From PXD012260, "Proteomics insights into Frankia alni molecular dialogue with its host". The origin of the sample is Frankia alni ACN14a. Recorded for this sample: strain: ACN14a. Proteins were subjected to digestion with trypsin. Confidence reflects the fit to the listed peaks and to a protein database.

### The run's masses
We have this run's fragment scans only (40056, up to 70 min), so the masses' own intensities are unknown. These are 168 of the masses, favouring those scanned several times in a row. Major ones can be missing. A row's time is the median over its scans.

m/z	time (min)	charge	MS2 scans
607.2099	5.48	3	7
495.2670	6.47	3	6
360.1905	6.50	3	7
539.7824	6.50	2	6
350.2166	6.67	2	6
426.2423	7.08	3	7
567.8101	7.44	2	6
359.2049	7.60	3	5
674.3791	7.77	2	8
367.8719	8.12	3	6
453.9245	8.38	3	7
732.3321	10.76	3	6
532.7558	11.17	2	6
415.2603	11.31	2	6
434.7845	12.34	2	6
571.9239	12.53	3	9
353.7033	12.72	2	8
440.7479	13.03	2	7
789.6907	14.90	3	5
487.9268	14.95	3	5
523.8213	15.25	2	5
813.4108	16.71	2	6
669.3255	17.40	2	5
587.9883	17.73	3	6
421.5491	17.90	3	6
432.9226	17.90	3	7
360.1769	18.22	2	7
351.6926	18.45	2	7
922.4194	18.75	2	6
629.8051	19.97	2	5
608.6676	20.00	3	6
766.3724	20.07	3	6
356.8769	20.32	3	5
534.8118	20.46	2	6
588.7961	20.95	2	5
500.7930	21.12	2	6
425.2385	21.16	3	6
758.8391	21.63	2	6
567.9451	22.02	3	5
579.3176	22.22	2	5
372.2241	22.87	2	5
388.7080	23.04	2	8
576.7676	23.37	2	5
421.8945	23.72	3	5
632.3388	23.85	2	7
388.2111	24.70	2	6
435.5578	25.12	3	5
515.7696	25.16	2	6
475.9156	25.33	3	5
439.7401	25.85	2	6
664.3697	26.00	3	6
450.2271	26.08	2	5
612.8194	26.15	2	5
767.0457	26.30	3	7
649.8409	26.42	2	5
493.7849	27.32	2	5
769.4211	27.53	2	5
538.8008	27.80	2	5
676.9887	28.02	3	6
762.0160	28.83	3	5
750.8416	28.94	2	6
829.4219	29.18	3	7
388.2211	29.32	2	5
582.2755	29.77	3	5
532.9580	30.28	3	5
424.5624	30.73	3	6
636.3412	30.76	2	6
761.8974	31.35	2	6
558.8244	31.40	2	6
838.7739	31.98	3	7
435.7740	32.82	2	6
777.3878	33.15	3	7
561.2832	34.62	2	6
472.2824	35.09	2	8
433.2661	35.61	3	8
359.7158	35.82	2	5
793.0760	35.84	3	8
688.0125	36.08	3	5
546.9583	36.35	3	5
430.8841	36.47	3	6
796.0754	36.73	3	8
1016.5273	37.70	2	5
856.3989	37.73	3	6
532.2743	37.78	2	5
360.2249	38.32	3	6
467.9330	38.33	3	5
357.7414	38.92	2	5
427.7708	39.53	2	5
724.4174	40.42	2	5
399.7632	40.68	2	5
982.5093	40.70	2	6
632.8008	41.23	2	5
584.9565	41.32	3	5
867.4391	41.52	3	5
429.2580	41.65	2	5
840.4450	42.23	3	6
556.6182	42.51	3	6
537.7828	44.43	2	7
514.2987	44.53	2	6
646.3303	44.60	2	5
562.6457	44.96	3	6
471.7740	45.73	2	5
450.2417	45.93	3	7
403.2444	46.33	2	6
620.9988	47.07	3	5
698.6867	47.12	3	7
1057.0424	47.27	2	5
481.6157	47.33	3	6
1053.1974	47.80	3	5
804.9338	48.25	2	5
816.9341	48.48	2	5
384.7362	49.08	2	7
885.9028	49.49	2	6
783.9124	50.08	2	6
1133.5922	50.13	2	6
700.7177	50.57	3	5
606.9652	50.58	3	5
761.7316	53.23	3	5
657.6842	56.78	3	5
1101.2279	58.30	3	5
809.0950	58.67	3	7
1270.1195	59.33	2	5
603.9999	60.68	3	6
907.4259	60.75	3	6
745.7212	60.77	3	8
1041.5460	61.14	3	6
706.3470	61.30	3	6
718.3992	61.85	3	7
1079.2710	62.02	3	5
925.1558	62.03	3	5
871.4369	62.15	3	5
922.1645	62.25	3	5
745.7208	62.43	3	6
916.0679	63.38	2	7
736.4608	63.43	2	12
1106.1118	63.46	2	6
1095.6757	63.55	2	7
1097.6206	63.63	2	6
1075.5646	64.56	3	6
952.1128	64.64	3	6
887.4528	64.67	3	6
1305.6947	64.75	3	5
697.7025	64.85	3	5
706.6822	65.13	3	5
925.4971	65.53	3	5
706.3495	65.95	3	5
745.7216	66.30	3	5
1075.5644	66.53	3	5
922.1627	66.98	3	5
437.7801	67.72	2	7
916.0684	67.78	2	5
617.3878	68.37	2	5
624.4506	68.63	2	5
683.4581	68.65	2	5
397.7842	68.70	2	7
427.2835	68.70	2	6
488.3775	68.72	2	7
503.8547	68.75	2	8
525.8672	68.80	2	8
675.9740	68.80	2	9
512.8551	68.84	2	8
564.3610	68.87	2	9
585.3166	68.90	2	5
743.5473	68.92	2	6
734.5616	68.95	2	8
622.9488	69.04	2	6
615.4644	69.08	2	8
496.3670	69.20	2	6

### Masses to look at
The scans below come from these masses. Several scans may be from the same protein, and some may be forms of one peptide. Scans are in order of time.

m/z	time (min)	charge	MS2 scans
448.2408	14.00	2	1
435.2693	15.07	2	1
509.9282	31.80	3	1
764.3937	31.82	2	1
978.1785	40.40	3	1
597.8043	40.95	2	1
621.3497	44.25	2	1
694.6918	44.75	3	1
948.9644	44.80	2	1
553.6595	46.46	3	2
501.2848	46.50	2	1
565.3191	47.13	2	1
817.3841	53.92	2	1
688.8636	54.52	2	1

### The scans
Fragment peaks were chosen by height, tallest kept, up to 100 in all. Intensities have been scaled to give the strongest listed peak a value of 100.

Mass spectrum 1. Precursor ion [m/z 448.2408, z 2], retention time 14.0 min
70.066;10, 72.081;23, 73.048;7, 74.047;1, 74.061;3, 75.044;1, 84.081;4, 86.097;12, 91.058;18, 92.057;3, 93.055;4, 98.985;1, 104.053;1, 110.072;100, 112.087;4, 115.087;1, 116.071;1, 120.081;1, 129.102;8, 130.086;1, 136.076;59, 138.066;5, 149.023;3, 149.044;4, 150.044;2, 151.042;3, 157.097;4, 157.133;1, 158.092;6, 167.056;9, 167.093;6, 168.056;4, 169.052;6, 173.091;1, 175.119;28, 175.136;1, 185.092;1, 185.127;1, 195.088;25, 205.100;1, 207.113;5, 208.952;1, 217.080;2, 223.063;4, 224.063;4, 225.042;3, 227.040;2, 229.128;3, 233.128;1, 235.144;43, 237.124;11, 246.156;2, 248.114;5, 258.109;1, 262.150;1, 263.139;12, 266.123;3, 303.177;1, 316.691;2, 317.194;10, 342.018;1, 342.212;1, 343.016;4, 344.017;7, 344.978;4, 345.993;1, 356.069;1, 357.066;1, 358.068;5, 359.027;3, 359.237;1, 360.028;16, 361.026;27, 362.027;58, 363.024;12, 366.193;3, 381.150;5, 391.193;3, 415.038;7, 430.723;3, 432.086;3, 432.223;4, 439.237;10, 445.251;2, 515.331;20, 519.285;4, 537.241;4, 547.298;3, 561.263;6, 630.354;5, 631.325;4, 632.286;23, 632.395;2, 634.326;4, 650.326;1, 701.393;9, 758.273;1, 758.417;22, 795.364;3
Ion assignments:
y1: 175.119
y2: 246.156
y3: 359.237
y5: 515.331
y6: 630.354
y7: 701.393
y8: 758.417
b2: 195.088
b3: 266.123
b4: 381.150
b6: 537.241
b7: 650.326
y1-NH3: 158.092
y2-NH3: 229.128
y3-NH3: 342.212
b3-H2O: 248.114
a2: 167.093
parent-H2O(2+): 439.237
immonium V: 72.081
immonium L/I: 86.097
immonium H: 110.072
immonium R-NH3: 112.087
ID: HGADGVLAR, 0.99

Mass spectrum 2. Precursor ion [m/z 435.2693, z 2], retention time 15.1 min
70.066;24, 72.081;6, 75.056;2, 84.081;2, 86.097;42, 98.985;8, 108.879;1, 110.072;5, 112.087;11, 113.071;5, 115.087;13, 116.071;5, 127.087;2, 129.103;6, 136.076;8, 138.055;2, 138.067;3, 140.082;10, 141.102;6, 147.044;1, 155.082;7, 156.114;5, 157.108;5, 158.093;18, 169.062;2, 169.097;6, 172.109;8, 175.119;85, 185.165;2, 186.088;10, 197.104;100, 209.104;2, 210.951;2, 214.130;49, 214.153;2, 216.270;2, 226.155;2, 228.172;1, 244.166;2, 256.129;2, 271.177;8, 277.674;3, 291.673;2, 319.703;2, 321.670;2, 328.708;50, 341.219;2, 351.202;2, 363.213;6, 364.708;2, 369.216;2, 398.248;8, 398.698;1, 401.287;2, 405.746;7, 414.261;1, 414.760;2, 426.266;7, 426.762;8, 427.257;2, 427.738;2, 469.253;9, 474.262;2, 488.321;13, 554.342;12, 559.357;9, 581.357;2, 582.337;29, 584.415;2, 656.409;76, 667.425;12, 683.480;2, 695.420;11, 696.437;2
Ion assignments:
y1: 175.119
y3: 401.287
y4: 488.321
y5: 559.357
y6: 656.409
y6(2+): 328.708
b2: 214.130
b5: 469.253
b6: 582.337
b6(2+): 291.673
b7: 695.420
y1-H2O: 157.108
y1-NH3: 158.093
y2-NH3: 271.177
y6-H2O(2+): 319.703
y7-NH3(2+): 398.248
b2-NH3: 197.104
a6: 554.342
a7: 667.425
parent-H2O(2+): 426.266
parent-NH3(2+): 426.762
int PA-CO: 141.102
int PA: 169.097
int PAS: 256.129
int PASI: 369.216
immonium P: 70.066
immonium L/I: 86.097
immonium R-NH3: 112.087
ID: GRPASIIR, 0.99

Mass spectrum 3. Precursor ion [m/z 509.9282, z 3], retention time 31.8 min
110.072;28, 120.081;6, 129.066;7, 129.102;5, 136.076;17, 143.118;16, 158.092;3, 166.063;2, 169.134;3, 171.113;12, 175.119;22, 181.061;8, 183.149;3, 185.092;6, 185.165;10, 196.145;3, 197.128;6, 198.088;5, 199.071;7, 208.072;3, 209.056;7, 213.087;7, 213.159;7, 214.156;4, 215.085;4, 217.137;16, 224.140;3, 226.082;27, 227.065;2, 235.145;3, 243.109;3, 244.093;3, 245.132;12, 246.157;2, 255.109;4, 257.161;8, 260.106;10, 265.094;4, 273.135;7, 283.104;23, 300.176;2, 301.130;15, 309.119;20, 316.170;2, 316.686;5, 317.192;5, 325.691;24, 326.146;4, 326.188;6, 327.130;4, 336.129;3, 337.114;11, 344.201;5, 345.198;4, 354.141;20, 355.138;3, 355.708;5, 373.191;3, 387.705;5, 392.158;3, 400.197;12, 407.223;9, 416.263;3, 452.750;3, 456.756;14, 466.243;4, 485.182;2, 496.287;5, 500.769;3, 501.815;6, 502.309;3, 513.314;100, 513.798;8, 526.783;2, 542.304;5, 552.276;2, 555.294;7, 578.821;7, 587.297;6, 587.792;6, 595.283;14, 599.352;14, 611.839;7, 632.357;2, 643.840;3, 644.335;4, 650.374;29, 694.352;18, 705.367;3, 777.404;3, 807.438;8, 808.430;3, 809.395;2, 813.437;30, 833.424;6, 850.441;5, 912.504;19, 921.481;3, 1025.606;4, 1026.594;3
Ion assignments:
y1: 175.119
y2: 246.157
y3: 317.192
y4: 416.263
y5: 513.314
y5(2+): 257.161
y6: 650.374
y6(2+): 325.691
y7: 813.437
y7(2+): 407.223
y8: 912.504
y8(2+): 456.756
y10(2+): 578.821
b2: 244.093
y1-NH3: 158.092
y5-NH3: 496.287
b2-H2O: 226.082
b2-NH3: 227.065
b3-H2O: 283.104
b4-H2O: 354.141
b5-H2O: 485.182
int GA: 129.066
int VA-CO: 143.118
int PV-CO: 169.134
int VA: 171.113
int IV-CO: 185.165
int PV: 197.128
int IV: 213.159
int MI-CO: 217.137
int NGA: 243.109
int MI: 245.132
int GAM: 260.106
int YH-CO: 273.135
int YH: 301.130
int AMI: 316.170
int MIV: 344.201
int GAMI: 373.191
int VYH: 400.197
immonium H: 110.072
immonium Y: 136.076
ID: ENGAMIVYHPVAAR, 0.99

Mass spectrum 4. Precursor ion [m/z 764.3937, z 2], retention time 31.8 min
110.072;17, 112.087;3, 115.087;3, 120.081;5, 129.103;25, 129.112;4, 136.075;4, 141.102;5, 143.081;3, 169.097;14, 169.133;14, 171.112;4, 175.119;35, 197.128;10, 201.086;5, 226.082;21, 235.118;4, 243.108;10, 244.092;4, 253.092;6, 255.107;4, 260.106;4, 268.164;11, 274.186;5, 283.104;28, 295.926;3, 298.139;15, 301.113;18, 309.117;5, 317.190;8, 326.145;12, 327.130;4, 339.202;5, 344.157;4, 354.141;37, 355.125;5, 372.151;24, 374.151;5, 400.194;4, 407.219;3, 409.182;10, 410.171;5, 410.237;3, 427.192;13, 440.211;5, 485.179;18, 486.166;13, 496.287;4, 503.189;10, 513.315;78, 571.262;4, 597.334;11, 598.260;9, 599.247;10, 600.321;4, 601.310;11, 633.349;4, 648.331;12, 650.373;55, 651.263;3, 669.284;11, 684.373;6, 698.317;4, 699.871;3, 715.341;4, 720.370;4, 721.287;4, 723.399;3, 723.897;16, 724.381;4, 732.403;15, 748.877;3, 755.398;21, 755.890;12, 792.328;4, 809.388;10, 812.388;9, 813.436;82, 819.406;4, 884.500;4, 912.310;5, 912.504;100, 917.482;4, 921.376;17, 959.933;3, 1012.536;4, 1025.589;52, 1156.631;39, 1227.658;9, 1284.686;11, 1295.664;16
Same neutral mass as scan 3, at another charge and at about the same time. The peaks in common include scan 3's b2, y1, y3, y5, y6, y7, y7(2+) and y8.
Ion assignments:
y1: 175.119
y3: 317.190
y5: 513.315
y6: 650.373
y7: 813.436
y7(2+): 407.219
y8: 912.504
y9: 1025.589
y10: 1156.631
y11: 1227.658
y12: 1284.686
y13(2+): 699.871
b2: 244.092
b3: 301.113
b4: 372.151
b5: 503.189
b7: 715.341
y5-NH3: 496.287
y6-NH3: 633.349
b2-H2O: 226.082
b3-H2O: 283.104
b4-H2O: 354.141
b4-NH3: 355.125
b5-H2O: 485.179
b5-NH3: 486.166
b6-H2O: 598.260
b6-NH3: 599.247
b7-NH3: 698.317
a4: 344.157
int AA-CO: 115.087
int AA: 143.081
int PV-CO: 169.133
int VA: 171.112
int PV: 197.128
int HP: 235.118
int NGA: 243.108
int GAM: 260.106
int PVA: 268.164
int PVAA: 339.202
int NGAM: 374.151
immonium H: 110.072
immonium R-NH3: 112.087
immonium R: 129.112
immonium Y: 136.075
ID: ENGAMIVYHPVAAR, 0.99

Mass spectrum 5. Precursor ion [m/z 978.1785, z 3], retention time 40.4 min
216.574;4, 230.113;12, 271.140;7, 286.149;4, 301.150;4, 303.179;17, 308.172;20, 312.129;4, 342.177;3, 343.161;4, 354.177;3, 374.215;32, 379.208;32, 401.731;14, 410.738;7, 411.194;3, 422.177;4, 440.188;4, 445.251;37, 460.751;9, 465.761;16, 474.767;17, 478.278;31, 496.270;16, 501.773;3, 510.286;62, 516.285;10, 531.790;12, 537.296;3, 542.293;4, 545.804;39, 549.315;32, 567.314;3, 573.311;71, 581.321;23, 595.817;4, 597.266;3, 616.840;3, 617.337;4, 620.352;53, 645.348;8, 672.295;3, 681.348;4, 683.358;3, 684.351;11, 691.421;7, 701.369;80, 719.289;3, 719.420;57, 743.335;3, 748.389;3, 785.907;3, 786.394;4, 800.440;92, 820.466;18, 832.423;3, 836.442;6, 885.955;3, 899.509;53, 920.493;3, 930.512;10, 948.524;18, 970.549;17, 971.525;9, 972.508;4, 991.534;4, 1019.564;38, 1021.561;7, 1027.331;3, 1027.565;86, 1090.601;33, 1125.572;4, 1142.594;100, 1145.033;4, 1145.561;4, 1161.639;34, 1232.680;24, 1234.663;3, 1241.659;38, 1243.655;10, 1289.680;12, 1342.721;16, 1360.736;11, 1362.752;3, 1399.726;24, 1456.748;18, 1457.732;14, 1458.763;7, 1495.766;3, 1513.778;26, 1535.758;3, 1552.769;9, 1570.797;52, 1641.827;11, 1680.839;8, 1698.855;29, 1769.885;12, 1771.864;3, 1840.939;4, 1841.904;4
Ion assignments:
y2: 303.179
y3: 374.215
y4: 445.251
y5: 516.285
y6: 573.311
y7: 701.369
y8: 800.440
y9: 899.509
y10: 970.549
y11: 1027.565
y12: 1142.594
y13: 1241.659
y14: 1342.721
y15: 1399.726
y16: 1456.748
y17: 1513.778
y18: 1570.797
y18(2+): 785.907
y19: 1641.827
y20: 1698.855
y21: 1769.885
y22: 1840.939
b3: 308.172
b4: 379.208
b5: 478.278
b6: 549.315
b7: 620.352
b8: 719.420
b9: 820.466
b9(2+): 410.738
b10: 948.524
b10(2+): 474.767
b11: 1019.564
b11(2+): 510.286
b12: 1090.601
b12(2+): 545.804
b13: 1161.639
b13(2+): 581.321
b14: 1232.680
b14(2+): 616.840
b15(2+): 645.348
b16: 1360.736
b30(2+): 1243.655
y2-NH3: 286.149
y7-NH3: 684.351
y12-NH3: 1125.572
y17-H2O: 1495.766
y17-H2O(2+): 748.389
y18-H2O: 1552.769
y20-H2O: 1680.839
b9-H2O(2+): 401.731
b10-H2O: 930.512
b10-H2O(2+): 465.761
b11-NH3(2+): 501.773
b12-NH3(2+): 537.296
b20-NH3(2+): 786.394
b21-H2O(2+): 836.442
a8: 691.421
int TQ: 230.113
int QAA: 271.140
int TQA: 301.150
int QAAA: 342.177
int VDGA: 343.161
b14(2+) isotope: 617.337
ID: AVHAVAAVTQAAAAGAGGGGTVDGAVVQGAAAQR at M+2, 0.99

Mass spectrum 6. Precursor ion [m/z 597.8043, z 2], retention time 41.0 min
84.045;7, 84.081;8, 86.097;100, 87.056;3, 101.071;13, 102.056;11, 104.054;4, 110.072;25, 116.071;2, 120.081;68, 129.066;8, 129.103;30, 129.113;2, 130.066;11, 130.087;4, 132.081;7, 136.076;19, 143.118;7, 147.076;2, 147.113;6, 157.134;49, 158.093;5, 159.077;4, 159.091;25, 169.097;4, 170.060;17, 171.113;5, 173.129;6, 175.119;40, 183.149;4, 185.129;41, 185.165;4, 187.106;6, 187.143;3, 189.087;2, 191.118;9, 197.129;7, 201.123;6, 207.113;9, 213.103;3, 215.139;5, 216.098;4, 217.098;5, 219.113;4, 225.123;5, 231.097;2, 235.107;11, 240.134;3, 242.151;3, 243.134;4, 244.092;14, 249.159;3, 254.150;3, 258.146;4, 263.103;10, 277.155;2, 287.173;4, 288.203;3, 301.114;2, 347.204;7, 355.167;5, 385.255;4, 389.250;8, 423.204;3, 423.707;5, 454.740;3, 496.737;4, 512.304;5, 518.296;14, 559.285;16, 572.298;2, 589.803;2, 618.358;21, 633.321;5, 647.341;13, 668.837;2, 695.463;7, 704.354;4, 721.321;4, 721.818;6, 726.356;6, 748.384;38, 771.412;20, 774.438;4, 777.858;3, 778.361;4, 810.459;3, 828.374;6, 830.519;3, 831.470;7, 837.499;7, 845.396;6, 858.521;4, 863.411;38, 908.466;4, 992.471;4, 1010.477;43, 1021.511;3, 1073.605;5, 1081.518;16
Ion assignments:
y1: 175.119
y2: 288.203
y3: 389.250
y4: 518.296
y5: 647.341
y6: 748.384
y7: 863.411
y8: 1010.477
y9: 1081.518
b2: 185.129
y1-NH3: 158.093
y7-H2O: 845.396
y7-H2O(2+): 423.204
y8-H2O: 992.471
y8-H2O(2+): 496.737
a2: 157.134
int TI-CO: 187.143
int AF-CO: 191.118
int TI-H2O: 197.129
int TI: 215.139
int AF: 219.113
int TE: 231.097
int FD-CO: 235.107
int FD: 263.103
immonium E-H2O: 84.045
immonium L/I: 86.097
immonium E: 102.056
immonium F: 120.081
immonium R: 129.113
ID: LAFDTEETIR, 0.99

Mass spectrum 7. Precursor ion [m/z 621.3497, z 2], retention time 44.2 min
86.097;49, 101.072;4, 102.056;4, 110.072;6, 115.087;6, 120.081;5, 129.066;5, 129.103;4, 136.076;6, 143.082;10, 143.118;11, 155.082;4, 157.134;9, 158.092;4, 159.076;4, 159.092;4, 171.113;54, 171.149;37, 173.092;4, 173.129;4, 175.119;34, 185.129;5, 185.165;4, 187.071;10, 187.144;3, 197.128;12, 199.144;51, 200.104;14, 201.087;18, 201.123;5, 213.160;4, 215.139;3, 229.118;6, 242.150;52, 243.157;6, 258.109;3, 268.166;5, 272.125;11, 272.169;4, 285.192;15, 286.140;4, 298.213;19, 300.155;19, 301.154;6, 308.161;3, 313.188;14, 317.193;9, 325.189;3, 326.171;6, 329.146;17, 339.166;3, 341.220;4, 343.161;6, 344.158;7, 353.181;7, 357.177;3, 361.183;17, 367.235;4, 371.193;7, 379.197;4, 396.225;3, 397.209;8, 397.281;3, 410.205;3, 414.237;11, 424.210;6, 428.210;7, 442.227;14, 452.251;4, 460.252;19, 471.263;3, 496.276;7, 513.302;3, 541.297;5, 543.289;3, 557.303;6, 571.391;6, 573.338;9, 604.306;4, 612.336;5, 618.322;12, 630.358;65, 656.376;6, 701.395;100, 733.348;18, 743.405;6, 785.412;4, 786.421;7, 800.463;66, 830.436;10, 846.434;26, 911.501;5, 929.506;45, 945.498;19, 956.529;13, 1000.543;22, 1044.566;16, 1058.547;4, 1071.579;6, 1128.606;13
Ion assignments:
y1: 175.119
y3: 361.183
y4: 460.252
y5: 573.338
y6: 630.358
y7: 701.395
y8: 800.463
y9: 929.506
y10: 1000.543
y11: 1071.579
y12: 1128.606
b2: 171.113
b3: 242.150
b4: 313.188
b5: 442.227
b6: 541.297
b7: 612.336
y1-NH3: 158.092
y3-NH3: 344.158
y9-H2O: 911.501
a2: 143.118
a4: 285.192
a5: 414.237
a6: 513.302
int GA-CO: 101.072
int AA-CO: 115.087
int GA: 129.066
int AA: 143.082
int GE-CO: 159.076
int AE-CO: 173.092
int IV-CO: 185.165
int GE: 187.071
int GAA: 200.104
int AE: 201.087
int EV-CO: 201.123
int IV: 213.160
int EV: 229.118
int AAE: 272.125
int VGE: 286.140
int AEV: 300.155
int GAAE: 329.146
int VAGI: 341.220
int EVAG: 357.177
int AAEV: 371.193
immonium L/I: 86.097
immonium E: 102.056
ID: LGAAEVAGIVGER, 0.90

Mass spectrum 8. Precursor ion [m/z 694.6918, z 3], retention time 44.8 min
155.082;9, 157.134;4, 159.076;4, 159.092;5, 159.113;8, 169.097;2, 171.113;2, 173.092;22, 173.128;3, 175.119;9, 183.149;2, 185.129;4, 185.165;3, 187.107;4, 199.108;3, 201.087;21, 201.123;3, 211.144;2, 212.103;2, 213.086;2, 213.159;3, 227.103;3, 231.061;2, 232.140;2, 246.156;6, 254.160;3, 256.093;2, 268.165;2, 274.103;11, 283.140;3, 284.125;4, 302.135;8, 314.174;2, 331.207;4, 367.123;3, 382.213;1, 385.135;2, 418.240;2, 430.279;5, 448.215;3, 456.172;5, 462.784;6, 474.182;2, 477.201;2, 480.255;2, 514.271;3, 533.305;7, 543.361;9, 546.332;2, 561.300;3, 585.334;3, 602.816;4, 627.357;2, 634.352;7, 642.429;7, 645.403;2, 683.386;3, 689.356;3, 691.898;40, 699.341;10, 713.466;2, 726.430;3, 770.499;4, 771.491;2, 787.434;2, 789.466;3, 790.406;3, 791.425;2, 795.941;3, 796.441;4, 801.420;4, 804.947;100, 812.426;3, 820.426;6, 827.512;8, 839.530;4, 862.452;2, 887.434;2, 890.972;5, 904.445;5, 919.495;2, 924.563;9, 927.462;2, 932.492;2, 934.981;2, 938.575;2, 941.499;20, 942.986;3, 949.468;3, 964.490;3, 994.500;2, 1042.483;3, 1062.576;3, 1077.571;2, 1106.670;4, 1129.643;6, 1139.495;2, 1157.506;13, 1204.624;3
Ion assignments:
y1: 175.119
y5: 533.305
y6: 634.352
y7: 820.426
y8: 919.495
y10: 1129.643
y12(2+): 691.898
y14(2+): 804.947
y15(2+): 862.452
y16(2+): 890.972
y17(2+): 941.499
b2: 201.087
b3: 302.135
b5: 474.182
y12-NH3(2+): 683.386
y14-H2O(2+): 795.941
y17-H2O(2+): 932.492
b3-H2O: 284.125
b5-H2O: 456.172
a2: 173.092
int TG: 159.076
int SL-CO: 173.128
int PL-CO: 183.149
int LV-CO: 185.165
int PE-CO: 199.108
int SL: 201.123
int PL: 211.144
int DP: 213.086
int LV: 213.159
int PE: 227.103
int PR: 254.160
int TGD-H2O: 256.093
int TGD: 274.103
int PEPR: 480.255
immonium W: 159.092
y14-H2O(2+) isotope: 796.441
ID: AETGDPEPRPLVWTGTSLR, 0.99

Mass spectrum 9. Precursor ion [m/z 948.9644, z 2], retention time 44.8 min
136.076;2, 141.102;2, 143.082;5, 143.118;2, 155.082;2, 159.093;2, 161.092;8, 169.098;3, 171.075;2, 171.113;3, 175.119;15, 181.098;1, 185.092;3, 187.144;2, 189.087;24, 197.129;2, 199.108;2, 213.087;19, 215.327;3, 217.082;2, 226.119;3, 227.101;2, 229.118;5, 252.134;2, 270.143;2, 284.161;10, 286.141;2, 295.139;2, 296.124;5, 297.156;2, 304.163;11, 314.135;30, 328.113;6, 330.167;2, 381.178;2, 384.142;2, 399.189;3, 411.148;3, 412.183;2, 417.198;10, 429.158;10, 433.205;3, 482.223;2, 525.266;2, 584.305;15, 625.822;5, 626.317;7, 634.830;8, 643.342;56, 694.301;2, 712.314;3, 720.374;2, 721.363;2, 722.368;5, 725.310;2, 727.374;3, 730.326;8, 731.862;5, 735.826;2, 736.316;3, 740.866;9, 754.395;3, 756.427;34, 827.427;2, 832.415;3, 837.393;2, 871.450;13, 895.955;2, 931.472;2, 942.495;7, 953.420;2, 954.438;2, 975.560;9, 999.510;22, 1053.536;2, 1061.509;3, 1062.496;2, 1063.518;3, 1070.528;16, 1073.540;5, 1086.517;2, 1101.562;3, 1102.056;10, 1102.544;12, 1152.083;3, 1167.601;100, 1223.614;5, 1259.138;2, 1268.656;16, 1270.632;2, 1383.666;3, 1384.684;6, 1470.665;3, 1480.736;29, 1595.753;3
Ion assignments:
y1: 175.119
y2: 304.163
y3: 433.205
y5: 643.342
y6: 756.427
y7: 871.450
y8: 942.495
y9: 999.510
y11: 1167.601
y11(2+): 584.305
y12: 1268.656
y12(2+): 634.830
y13: 1383.666
y14: 1480.736
y14(2+): 740.866
y15: 1595.753
b2: 189.087
b4: 417.198
b7: 730.326
y5-NH3: 626.317
y10-NH3: 1053.536
y12-H2O(2+): 625.822
y14-H2O(2+): 731.862
b2-H2O: 171.075
b3-H2O: 284.161
b4-H2O: 399.189
b7-H2O: 712.314
a2: 161.092
int PA-CO: 141.102
int PA: 169.098
int TP-CO: 171.113
int TP-H2O: 181.098
int DP-CO: 185.092
int TP: 199.108
int DP: 213.087
int DT: 217.082
int PAG: 226.119
int ID: 229.118
int TPA-H2O: 252.134
int TPA: 270.143
int PDT-H2O: 296.124
int PAGA: 297.156
int PDT: 314.135
int DPD: 328.113
int TID: 330.167
int PAGAD: 412.183
int PDTPA: 482.223
int PAGADI: 525.266
ID: STIDPDTPAGADIPIEER, 0.99

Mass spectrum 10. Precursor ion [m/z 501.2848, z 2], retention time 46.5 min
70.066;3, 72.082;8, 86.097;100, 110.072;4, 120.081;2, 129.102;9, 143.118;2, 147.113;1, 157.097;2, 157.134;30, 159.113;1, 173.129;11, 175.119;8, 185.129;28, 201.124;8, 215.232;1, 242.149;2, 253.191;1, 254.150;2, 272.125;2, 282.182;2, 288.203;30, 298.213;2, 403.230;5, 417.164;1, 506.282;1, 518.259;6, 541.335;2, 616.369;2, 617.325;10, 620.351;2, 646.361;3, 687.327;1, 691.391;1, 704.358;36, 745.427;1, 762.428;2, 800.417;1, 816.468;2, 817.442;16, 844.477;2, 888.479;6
Ion assignments:
y1: 175.119
y2: 288.203
y3: 403.230
y4: 518.259
y5: 617.325
y6: 704.358
y7: 817.442
y8: 888.479
b2: 185.129
b3: 298.213
y6-NH3: 687.327
y7-NH3: 800.417
a2: 157.134
int IS-CO: 173.129
int IS: 201.124
int SVDD: 417.164
immonium V: 72.082
immonium L/I: 86.097
ID: LAISVDDLR, 0.99

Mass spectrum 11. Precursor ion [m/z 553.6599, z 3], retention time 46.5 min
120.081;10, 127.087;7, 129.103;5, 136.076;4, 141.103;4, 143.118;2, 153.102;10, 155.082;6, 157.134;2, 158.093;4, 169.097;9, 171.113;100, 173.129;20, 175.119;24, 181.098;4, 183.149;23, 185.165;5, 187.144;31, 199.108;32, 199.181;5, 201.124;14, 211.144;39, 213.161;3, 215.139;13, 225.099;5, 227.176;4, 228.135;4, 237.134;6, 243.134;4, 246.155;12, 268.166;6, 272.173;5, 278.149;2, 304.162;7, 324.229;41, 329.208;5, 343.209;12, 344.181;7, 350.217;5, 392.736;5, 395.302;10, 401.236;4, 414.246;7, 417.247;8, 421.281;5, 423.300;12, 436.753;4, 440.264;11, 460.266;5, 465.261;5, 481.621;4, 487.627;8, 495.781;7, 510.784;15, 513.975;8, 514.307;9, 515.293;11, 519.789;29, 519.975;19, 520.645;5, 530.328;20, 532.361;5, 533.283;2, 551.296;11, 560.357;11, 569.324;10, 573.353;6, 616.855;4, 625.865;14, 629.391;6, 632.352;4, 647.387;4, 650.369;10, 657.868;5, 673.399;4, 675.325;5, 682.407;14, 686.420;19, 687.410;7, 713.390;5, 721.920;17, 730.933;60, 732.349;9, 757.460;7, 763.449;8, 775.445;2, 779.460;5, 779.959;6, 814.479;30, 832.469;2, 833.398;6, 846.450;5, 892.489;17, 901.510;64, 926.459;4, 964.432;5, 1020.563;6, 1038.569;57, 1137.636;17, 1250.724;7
Ion assignments:
y1: 175.119
y2: 304.162
y3: 417.247
y4: 530.328
y6: 686.420
y7: 757.460
y8: 814.479
y9: 901.510
y10: 1038.569
y10(2+): 519.789
y11: 1137.636
y11(2+): 569.324
y12: 1250.724
y12(2+): 625.865
y13(2+): 682.407
y14(2+): 730.933
y14(3+): 487.627
y15(2+): 779.460
y15(3+): 519.975
b2: 199.108
y1-NH3: 158.093
y10-H2O: 1020.563
y10-H2O(2+): 510.784
y12-H2O(2+): 616.855
y13-H2O(2+): 673.399
b2-H2O: 181.098
b3-H2O: 278.149
b8-H2O(2+): 414.246
a2: 171.113
a3: 268.166
int PL-CO: 183.149
int LV-CO: 185.165
int LL-CO: 199.181
int PL: 211.144
int LV: 213.161
int LE-CO: 215.139
int HS: 225.099
int LL: 227.176
int AGV: 228.135
int VH: 237.134
int LE: 243.134
int PLL: 324.229
int LVH: 350.217
int PPLL: 421.281
int PLLV: 423.300
int PLLVH: 560.357
int PLLVHS: 647.387
y15(2+) isotope: 779.959
ID: TPPLLVHSGAGVLLER, 0.99

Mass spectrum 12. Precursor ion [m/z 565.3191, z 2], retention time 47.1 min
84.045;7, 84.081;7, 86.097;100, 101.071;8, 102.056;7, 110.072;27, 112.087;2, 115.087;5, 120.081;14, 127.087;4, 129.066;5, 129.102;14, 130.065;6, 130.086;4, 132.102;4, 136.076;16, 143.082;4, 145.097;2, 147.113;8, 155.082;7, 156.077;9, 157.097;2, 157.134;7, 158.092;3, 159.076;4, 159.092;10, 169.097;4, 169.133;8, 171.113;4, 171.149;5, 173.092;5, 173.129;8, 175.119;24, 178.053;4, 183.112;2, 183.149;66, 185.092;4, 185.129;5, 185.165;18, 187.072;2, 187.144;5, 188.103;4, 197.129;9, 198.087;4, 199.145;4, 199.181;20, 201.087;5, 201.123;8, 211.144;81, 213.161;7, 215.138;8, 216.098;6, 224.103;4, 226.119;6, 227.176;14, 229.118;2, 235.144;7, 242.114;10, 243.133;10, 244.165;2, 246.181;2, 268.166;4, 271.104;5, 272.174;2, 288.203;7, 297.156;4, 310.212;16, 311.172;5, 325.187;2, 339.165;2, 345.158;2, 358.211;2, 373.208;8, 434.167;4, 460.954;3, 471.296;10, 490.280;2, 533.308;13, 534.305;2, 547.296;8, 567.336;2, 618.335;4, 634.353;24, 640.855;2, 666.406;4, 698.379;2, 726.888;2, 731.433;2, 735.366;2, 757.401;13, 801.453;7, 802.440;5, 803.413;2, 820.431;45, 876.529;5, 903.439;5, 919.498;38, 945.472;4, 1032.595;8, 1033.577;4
Against scan 8, this peptide measures about 952.43 Da lighter. Shared peaks include scan 8's y1, y5, y6, y7 and y8.
Ion assignments:
y1: 175.119
y2: 288.203
y5: 533.308
y6: 634.353
y7: 820.431
y8: 919.498
b2: 211.144
b3: 310.212
y1-NH3: 158.092
y3-NH3: 358.211
y7-NH3: 803.413
a2: 183.149
int TG: 159.076
int SL-CO: 173.129
int SL-H2O: 183.112
int LV-CO: 185.165
int SL: 201.123
int LV: 213.161
int WTG: 345.158
immonium L/I: 86.097
immonium R-NH3: 112.087
immonium W: 159.092
ID: PLVWTGTSLR, 0.99

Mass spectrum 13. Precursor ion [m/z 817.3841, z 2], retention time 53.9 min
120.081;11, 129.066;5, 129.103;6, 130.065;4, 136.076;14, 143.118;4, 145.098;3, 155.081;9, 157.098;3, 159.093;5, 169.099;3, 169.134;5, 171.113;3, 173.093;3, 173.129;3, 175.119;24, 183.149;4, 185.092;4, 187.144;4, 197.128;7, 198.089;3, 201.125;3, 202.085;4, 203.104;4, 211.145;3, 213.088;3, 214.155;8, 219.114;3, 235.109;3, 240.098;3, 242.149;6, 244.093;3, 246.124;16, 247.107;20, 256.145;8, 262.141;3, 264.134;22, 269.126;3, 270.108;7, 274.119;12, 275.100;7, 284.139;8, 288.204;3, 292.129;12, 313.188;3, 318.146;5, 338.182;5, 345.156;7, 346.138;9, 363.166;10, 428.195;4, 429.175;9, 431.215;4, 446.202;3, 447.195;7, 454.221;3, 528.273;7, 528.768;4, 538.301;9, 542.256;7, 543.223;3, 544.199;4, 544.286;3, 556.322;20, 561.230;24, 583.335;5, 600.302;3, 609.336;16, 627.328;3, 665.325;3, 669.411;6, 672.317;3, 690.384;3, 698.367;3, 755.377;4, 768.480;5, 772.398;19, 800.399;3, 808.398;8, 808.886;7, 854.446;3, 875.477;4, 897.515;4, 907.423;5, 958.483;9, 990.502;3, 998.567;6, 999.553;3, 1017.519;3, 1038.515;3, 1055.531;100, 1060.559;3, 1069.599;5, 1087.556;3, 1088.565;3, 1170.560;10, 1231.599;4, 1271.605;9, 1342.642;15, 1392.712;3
Ion assignments:
y1: 175.119
y2: 338.182
y4: 538.301
y5: 609.336
y6: 772.398
y7: 958.483
y8: 1055.531
y8(2+): 528.273
y9: 1170.560
y10: 1271.605
y11: 1342.642
b2: 292.129
b3: 363.166
y6-NH3: 755.377
y8-NH3: 1038.515
b2-H2O: 274.119
b2-NH3: 275.100
b3-H2O: 345.156
b3-NH3: 346.138
b4-H2O: 446.202
b5-H2O: 561.230
a2: 264.134
int AT-CO: 145.098
int AT-H2O: 155.081
int AT: 173.093
int SL-CO: 173.129
int DP-CO: 185.092
int SL: 201.125
int DP: 213.088
int YA: 235.109
int PW-CO: 256.145
int PW: 284.139
immonium Y: 136.076
immonium W: 159.093
ID: QYATDPWYASLYR, 0.99
Likely interfering peptide: EGHDLIGANVVLSGPDGQGTPFIR (3+), giving y2 288.204, b6 665.325, y8 875.477, b9 907.423, y9 990.502, y10 1087.556, y12 1231.599

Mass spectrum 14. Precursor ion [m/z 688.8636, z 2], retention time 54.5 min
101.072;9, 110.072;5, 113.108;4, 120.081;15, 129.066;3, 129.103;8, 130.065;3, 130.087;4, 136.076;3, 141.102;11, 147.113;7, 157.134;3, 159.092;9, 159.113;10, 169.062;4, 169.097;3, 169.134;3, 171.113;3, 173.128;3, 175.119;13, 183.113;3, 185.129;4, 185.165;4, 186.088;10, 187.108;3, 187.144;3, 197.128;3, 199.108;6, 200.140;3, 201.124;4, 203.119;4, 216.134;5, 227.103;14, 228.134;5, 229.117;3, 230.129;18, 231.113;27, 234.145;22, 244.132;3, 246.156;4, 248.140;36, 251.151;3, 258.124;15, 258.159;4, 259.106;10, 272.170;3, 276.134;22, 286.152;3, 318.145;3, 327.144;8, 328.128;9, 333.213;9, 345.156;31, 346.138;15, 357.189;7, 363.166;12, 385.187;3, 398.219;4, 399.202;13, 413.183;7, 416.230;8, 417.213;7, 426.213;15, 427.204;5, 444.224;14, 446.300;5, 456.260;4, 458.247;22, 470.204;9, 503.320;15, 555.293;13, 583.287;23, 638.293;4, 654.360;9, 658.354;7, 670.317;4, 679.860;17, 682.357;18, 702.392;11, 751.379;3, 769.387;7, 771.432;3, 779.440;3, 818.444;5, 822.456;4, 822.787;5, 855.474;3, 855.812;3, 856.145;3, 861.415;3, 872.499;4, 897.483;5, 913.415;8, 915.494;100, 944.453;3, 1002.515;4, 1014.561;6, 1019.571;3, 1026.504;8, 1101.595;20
Ion assignments:
y1: 147.113
y2: 234.145
y3: 333.213
y4: 446.300
y5: 503.320
y7: 818.444
y8: 915.494
y8(2+): 458.247
y9: 1014.561
y10: 1101.595
b2: 276.134
b3: 363.166
y1-H2O: 129.103
y1-NH3: 130.087
y2-H2O: 216.134
y8-H2O: 897.483
b2-H2O: 258.124
b2-NH3: 259.106
b3-H2O: 345.156
b3-NH3: 346.138
b4-H2O: 444.224
b6-H2O: 670.317
b8-H2O: 913.415
b9-H2O: 1026.504
a1: 101.072
a2: 248.140
parent-H2O(2+): 679.860
int SV-CO: 159.113
int SV-H2O: 169.097
int VP-CO: 169.134
int GL: 171.113
int SV: 187.108
int VP: 197.128
int PE-CO: 199.108
int PE: 227.103
int WGL: 357.189
int PEW: 413.183
int WGLV: 456.260
int PEWG: 470.204
int PEWGL: 583.287
int PEWGLV: 682.357
immonium F: 120.081
immonium W: 159.092
ID: QFSVPEWGLVSK, 0.99

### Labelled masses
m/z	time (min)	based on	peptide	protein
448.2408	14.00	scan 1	HGADGVLAR	mtnA
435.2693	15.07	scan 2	GRPASIIR	GH26 domain-containing protein (Q0RSX4)
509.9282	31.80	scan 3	ENGAMIVYHPVAAR	LarA-like N-terminal domain-containing protein (Q0RJB2)
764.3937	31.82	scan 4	ENGAMIVYHPVAAR	LarA-like N-terminal domain-containing protein (Q0RJB2)
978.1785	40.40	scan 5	AVHAVAAVTQAAAAGAGGGGTVDGAVVQGAAAQR at M+2	LarA-like N-terminal domain-containing protein (Q0RJB2)
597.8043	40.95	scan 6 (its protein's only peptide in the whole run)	LAFDTEETIR	Quinone binding protein putative Glyoxalase domain (Q0RDX8) (rests on one peptide)
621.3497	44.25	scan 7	LGAAEVAGIVGER	LarA-like N-terminal domain-containing protein (Q0RJB2)
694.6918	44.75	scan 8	AETGDPEPRPLVWTGTSLR	mtnA
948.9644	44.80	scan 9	STIDPDTPAGADIPIEER	mtnA
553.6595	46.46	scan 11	TPPLLVHSGAGVLLER	LarA-like N-terminal domain-containing protein (Q0RJB2)
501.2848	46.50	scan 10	LAISVDDLR	LarA-like N-terminal domain-containing protein (Q0RJB2)
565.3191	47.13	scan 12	PLVWTGTSLR	mtnA
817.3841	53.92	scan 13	QYATDPWYASLYR	LarA-like N-terminal domain-containing protein (Q0RJB2)
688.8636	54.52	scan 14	QFSVPEWGLVSK	GH26 domain-containing protein (Q0RSX4)

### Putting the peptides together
- Scans 1, 8, 9 and 12: 4 peptides of Methylthioribose-1-phosphate isomerase (mtnA, Q0RQV4). These scans cover residues 22-40, 158-166 and 293-310 of its 354 residues.
- Scans 2 and 14: 2 peptides of GH26 domain-containing protein (FRAAL0656, Q0RSX4). These scans cover residues 255-262 and 368-379 of its 447 residues.
- Scans 3, 4, 5, 7, 10, 11 and 13: 6 peptides of LarA-like N-terminal domain-containing protein (FRAAL3757, Q0RJB2). These scans cover residues 19-34, 81-89, 132-144, 218-251, 397-410 and 443-455 of its 534 residues.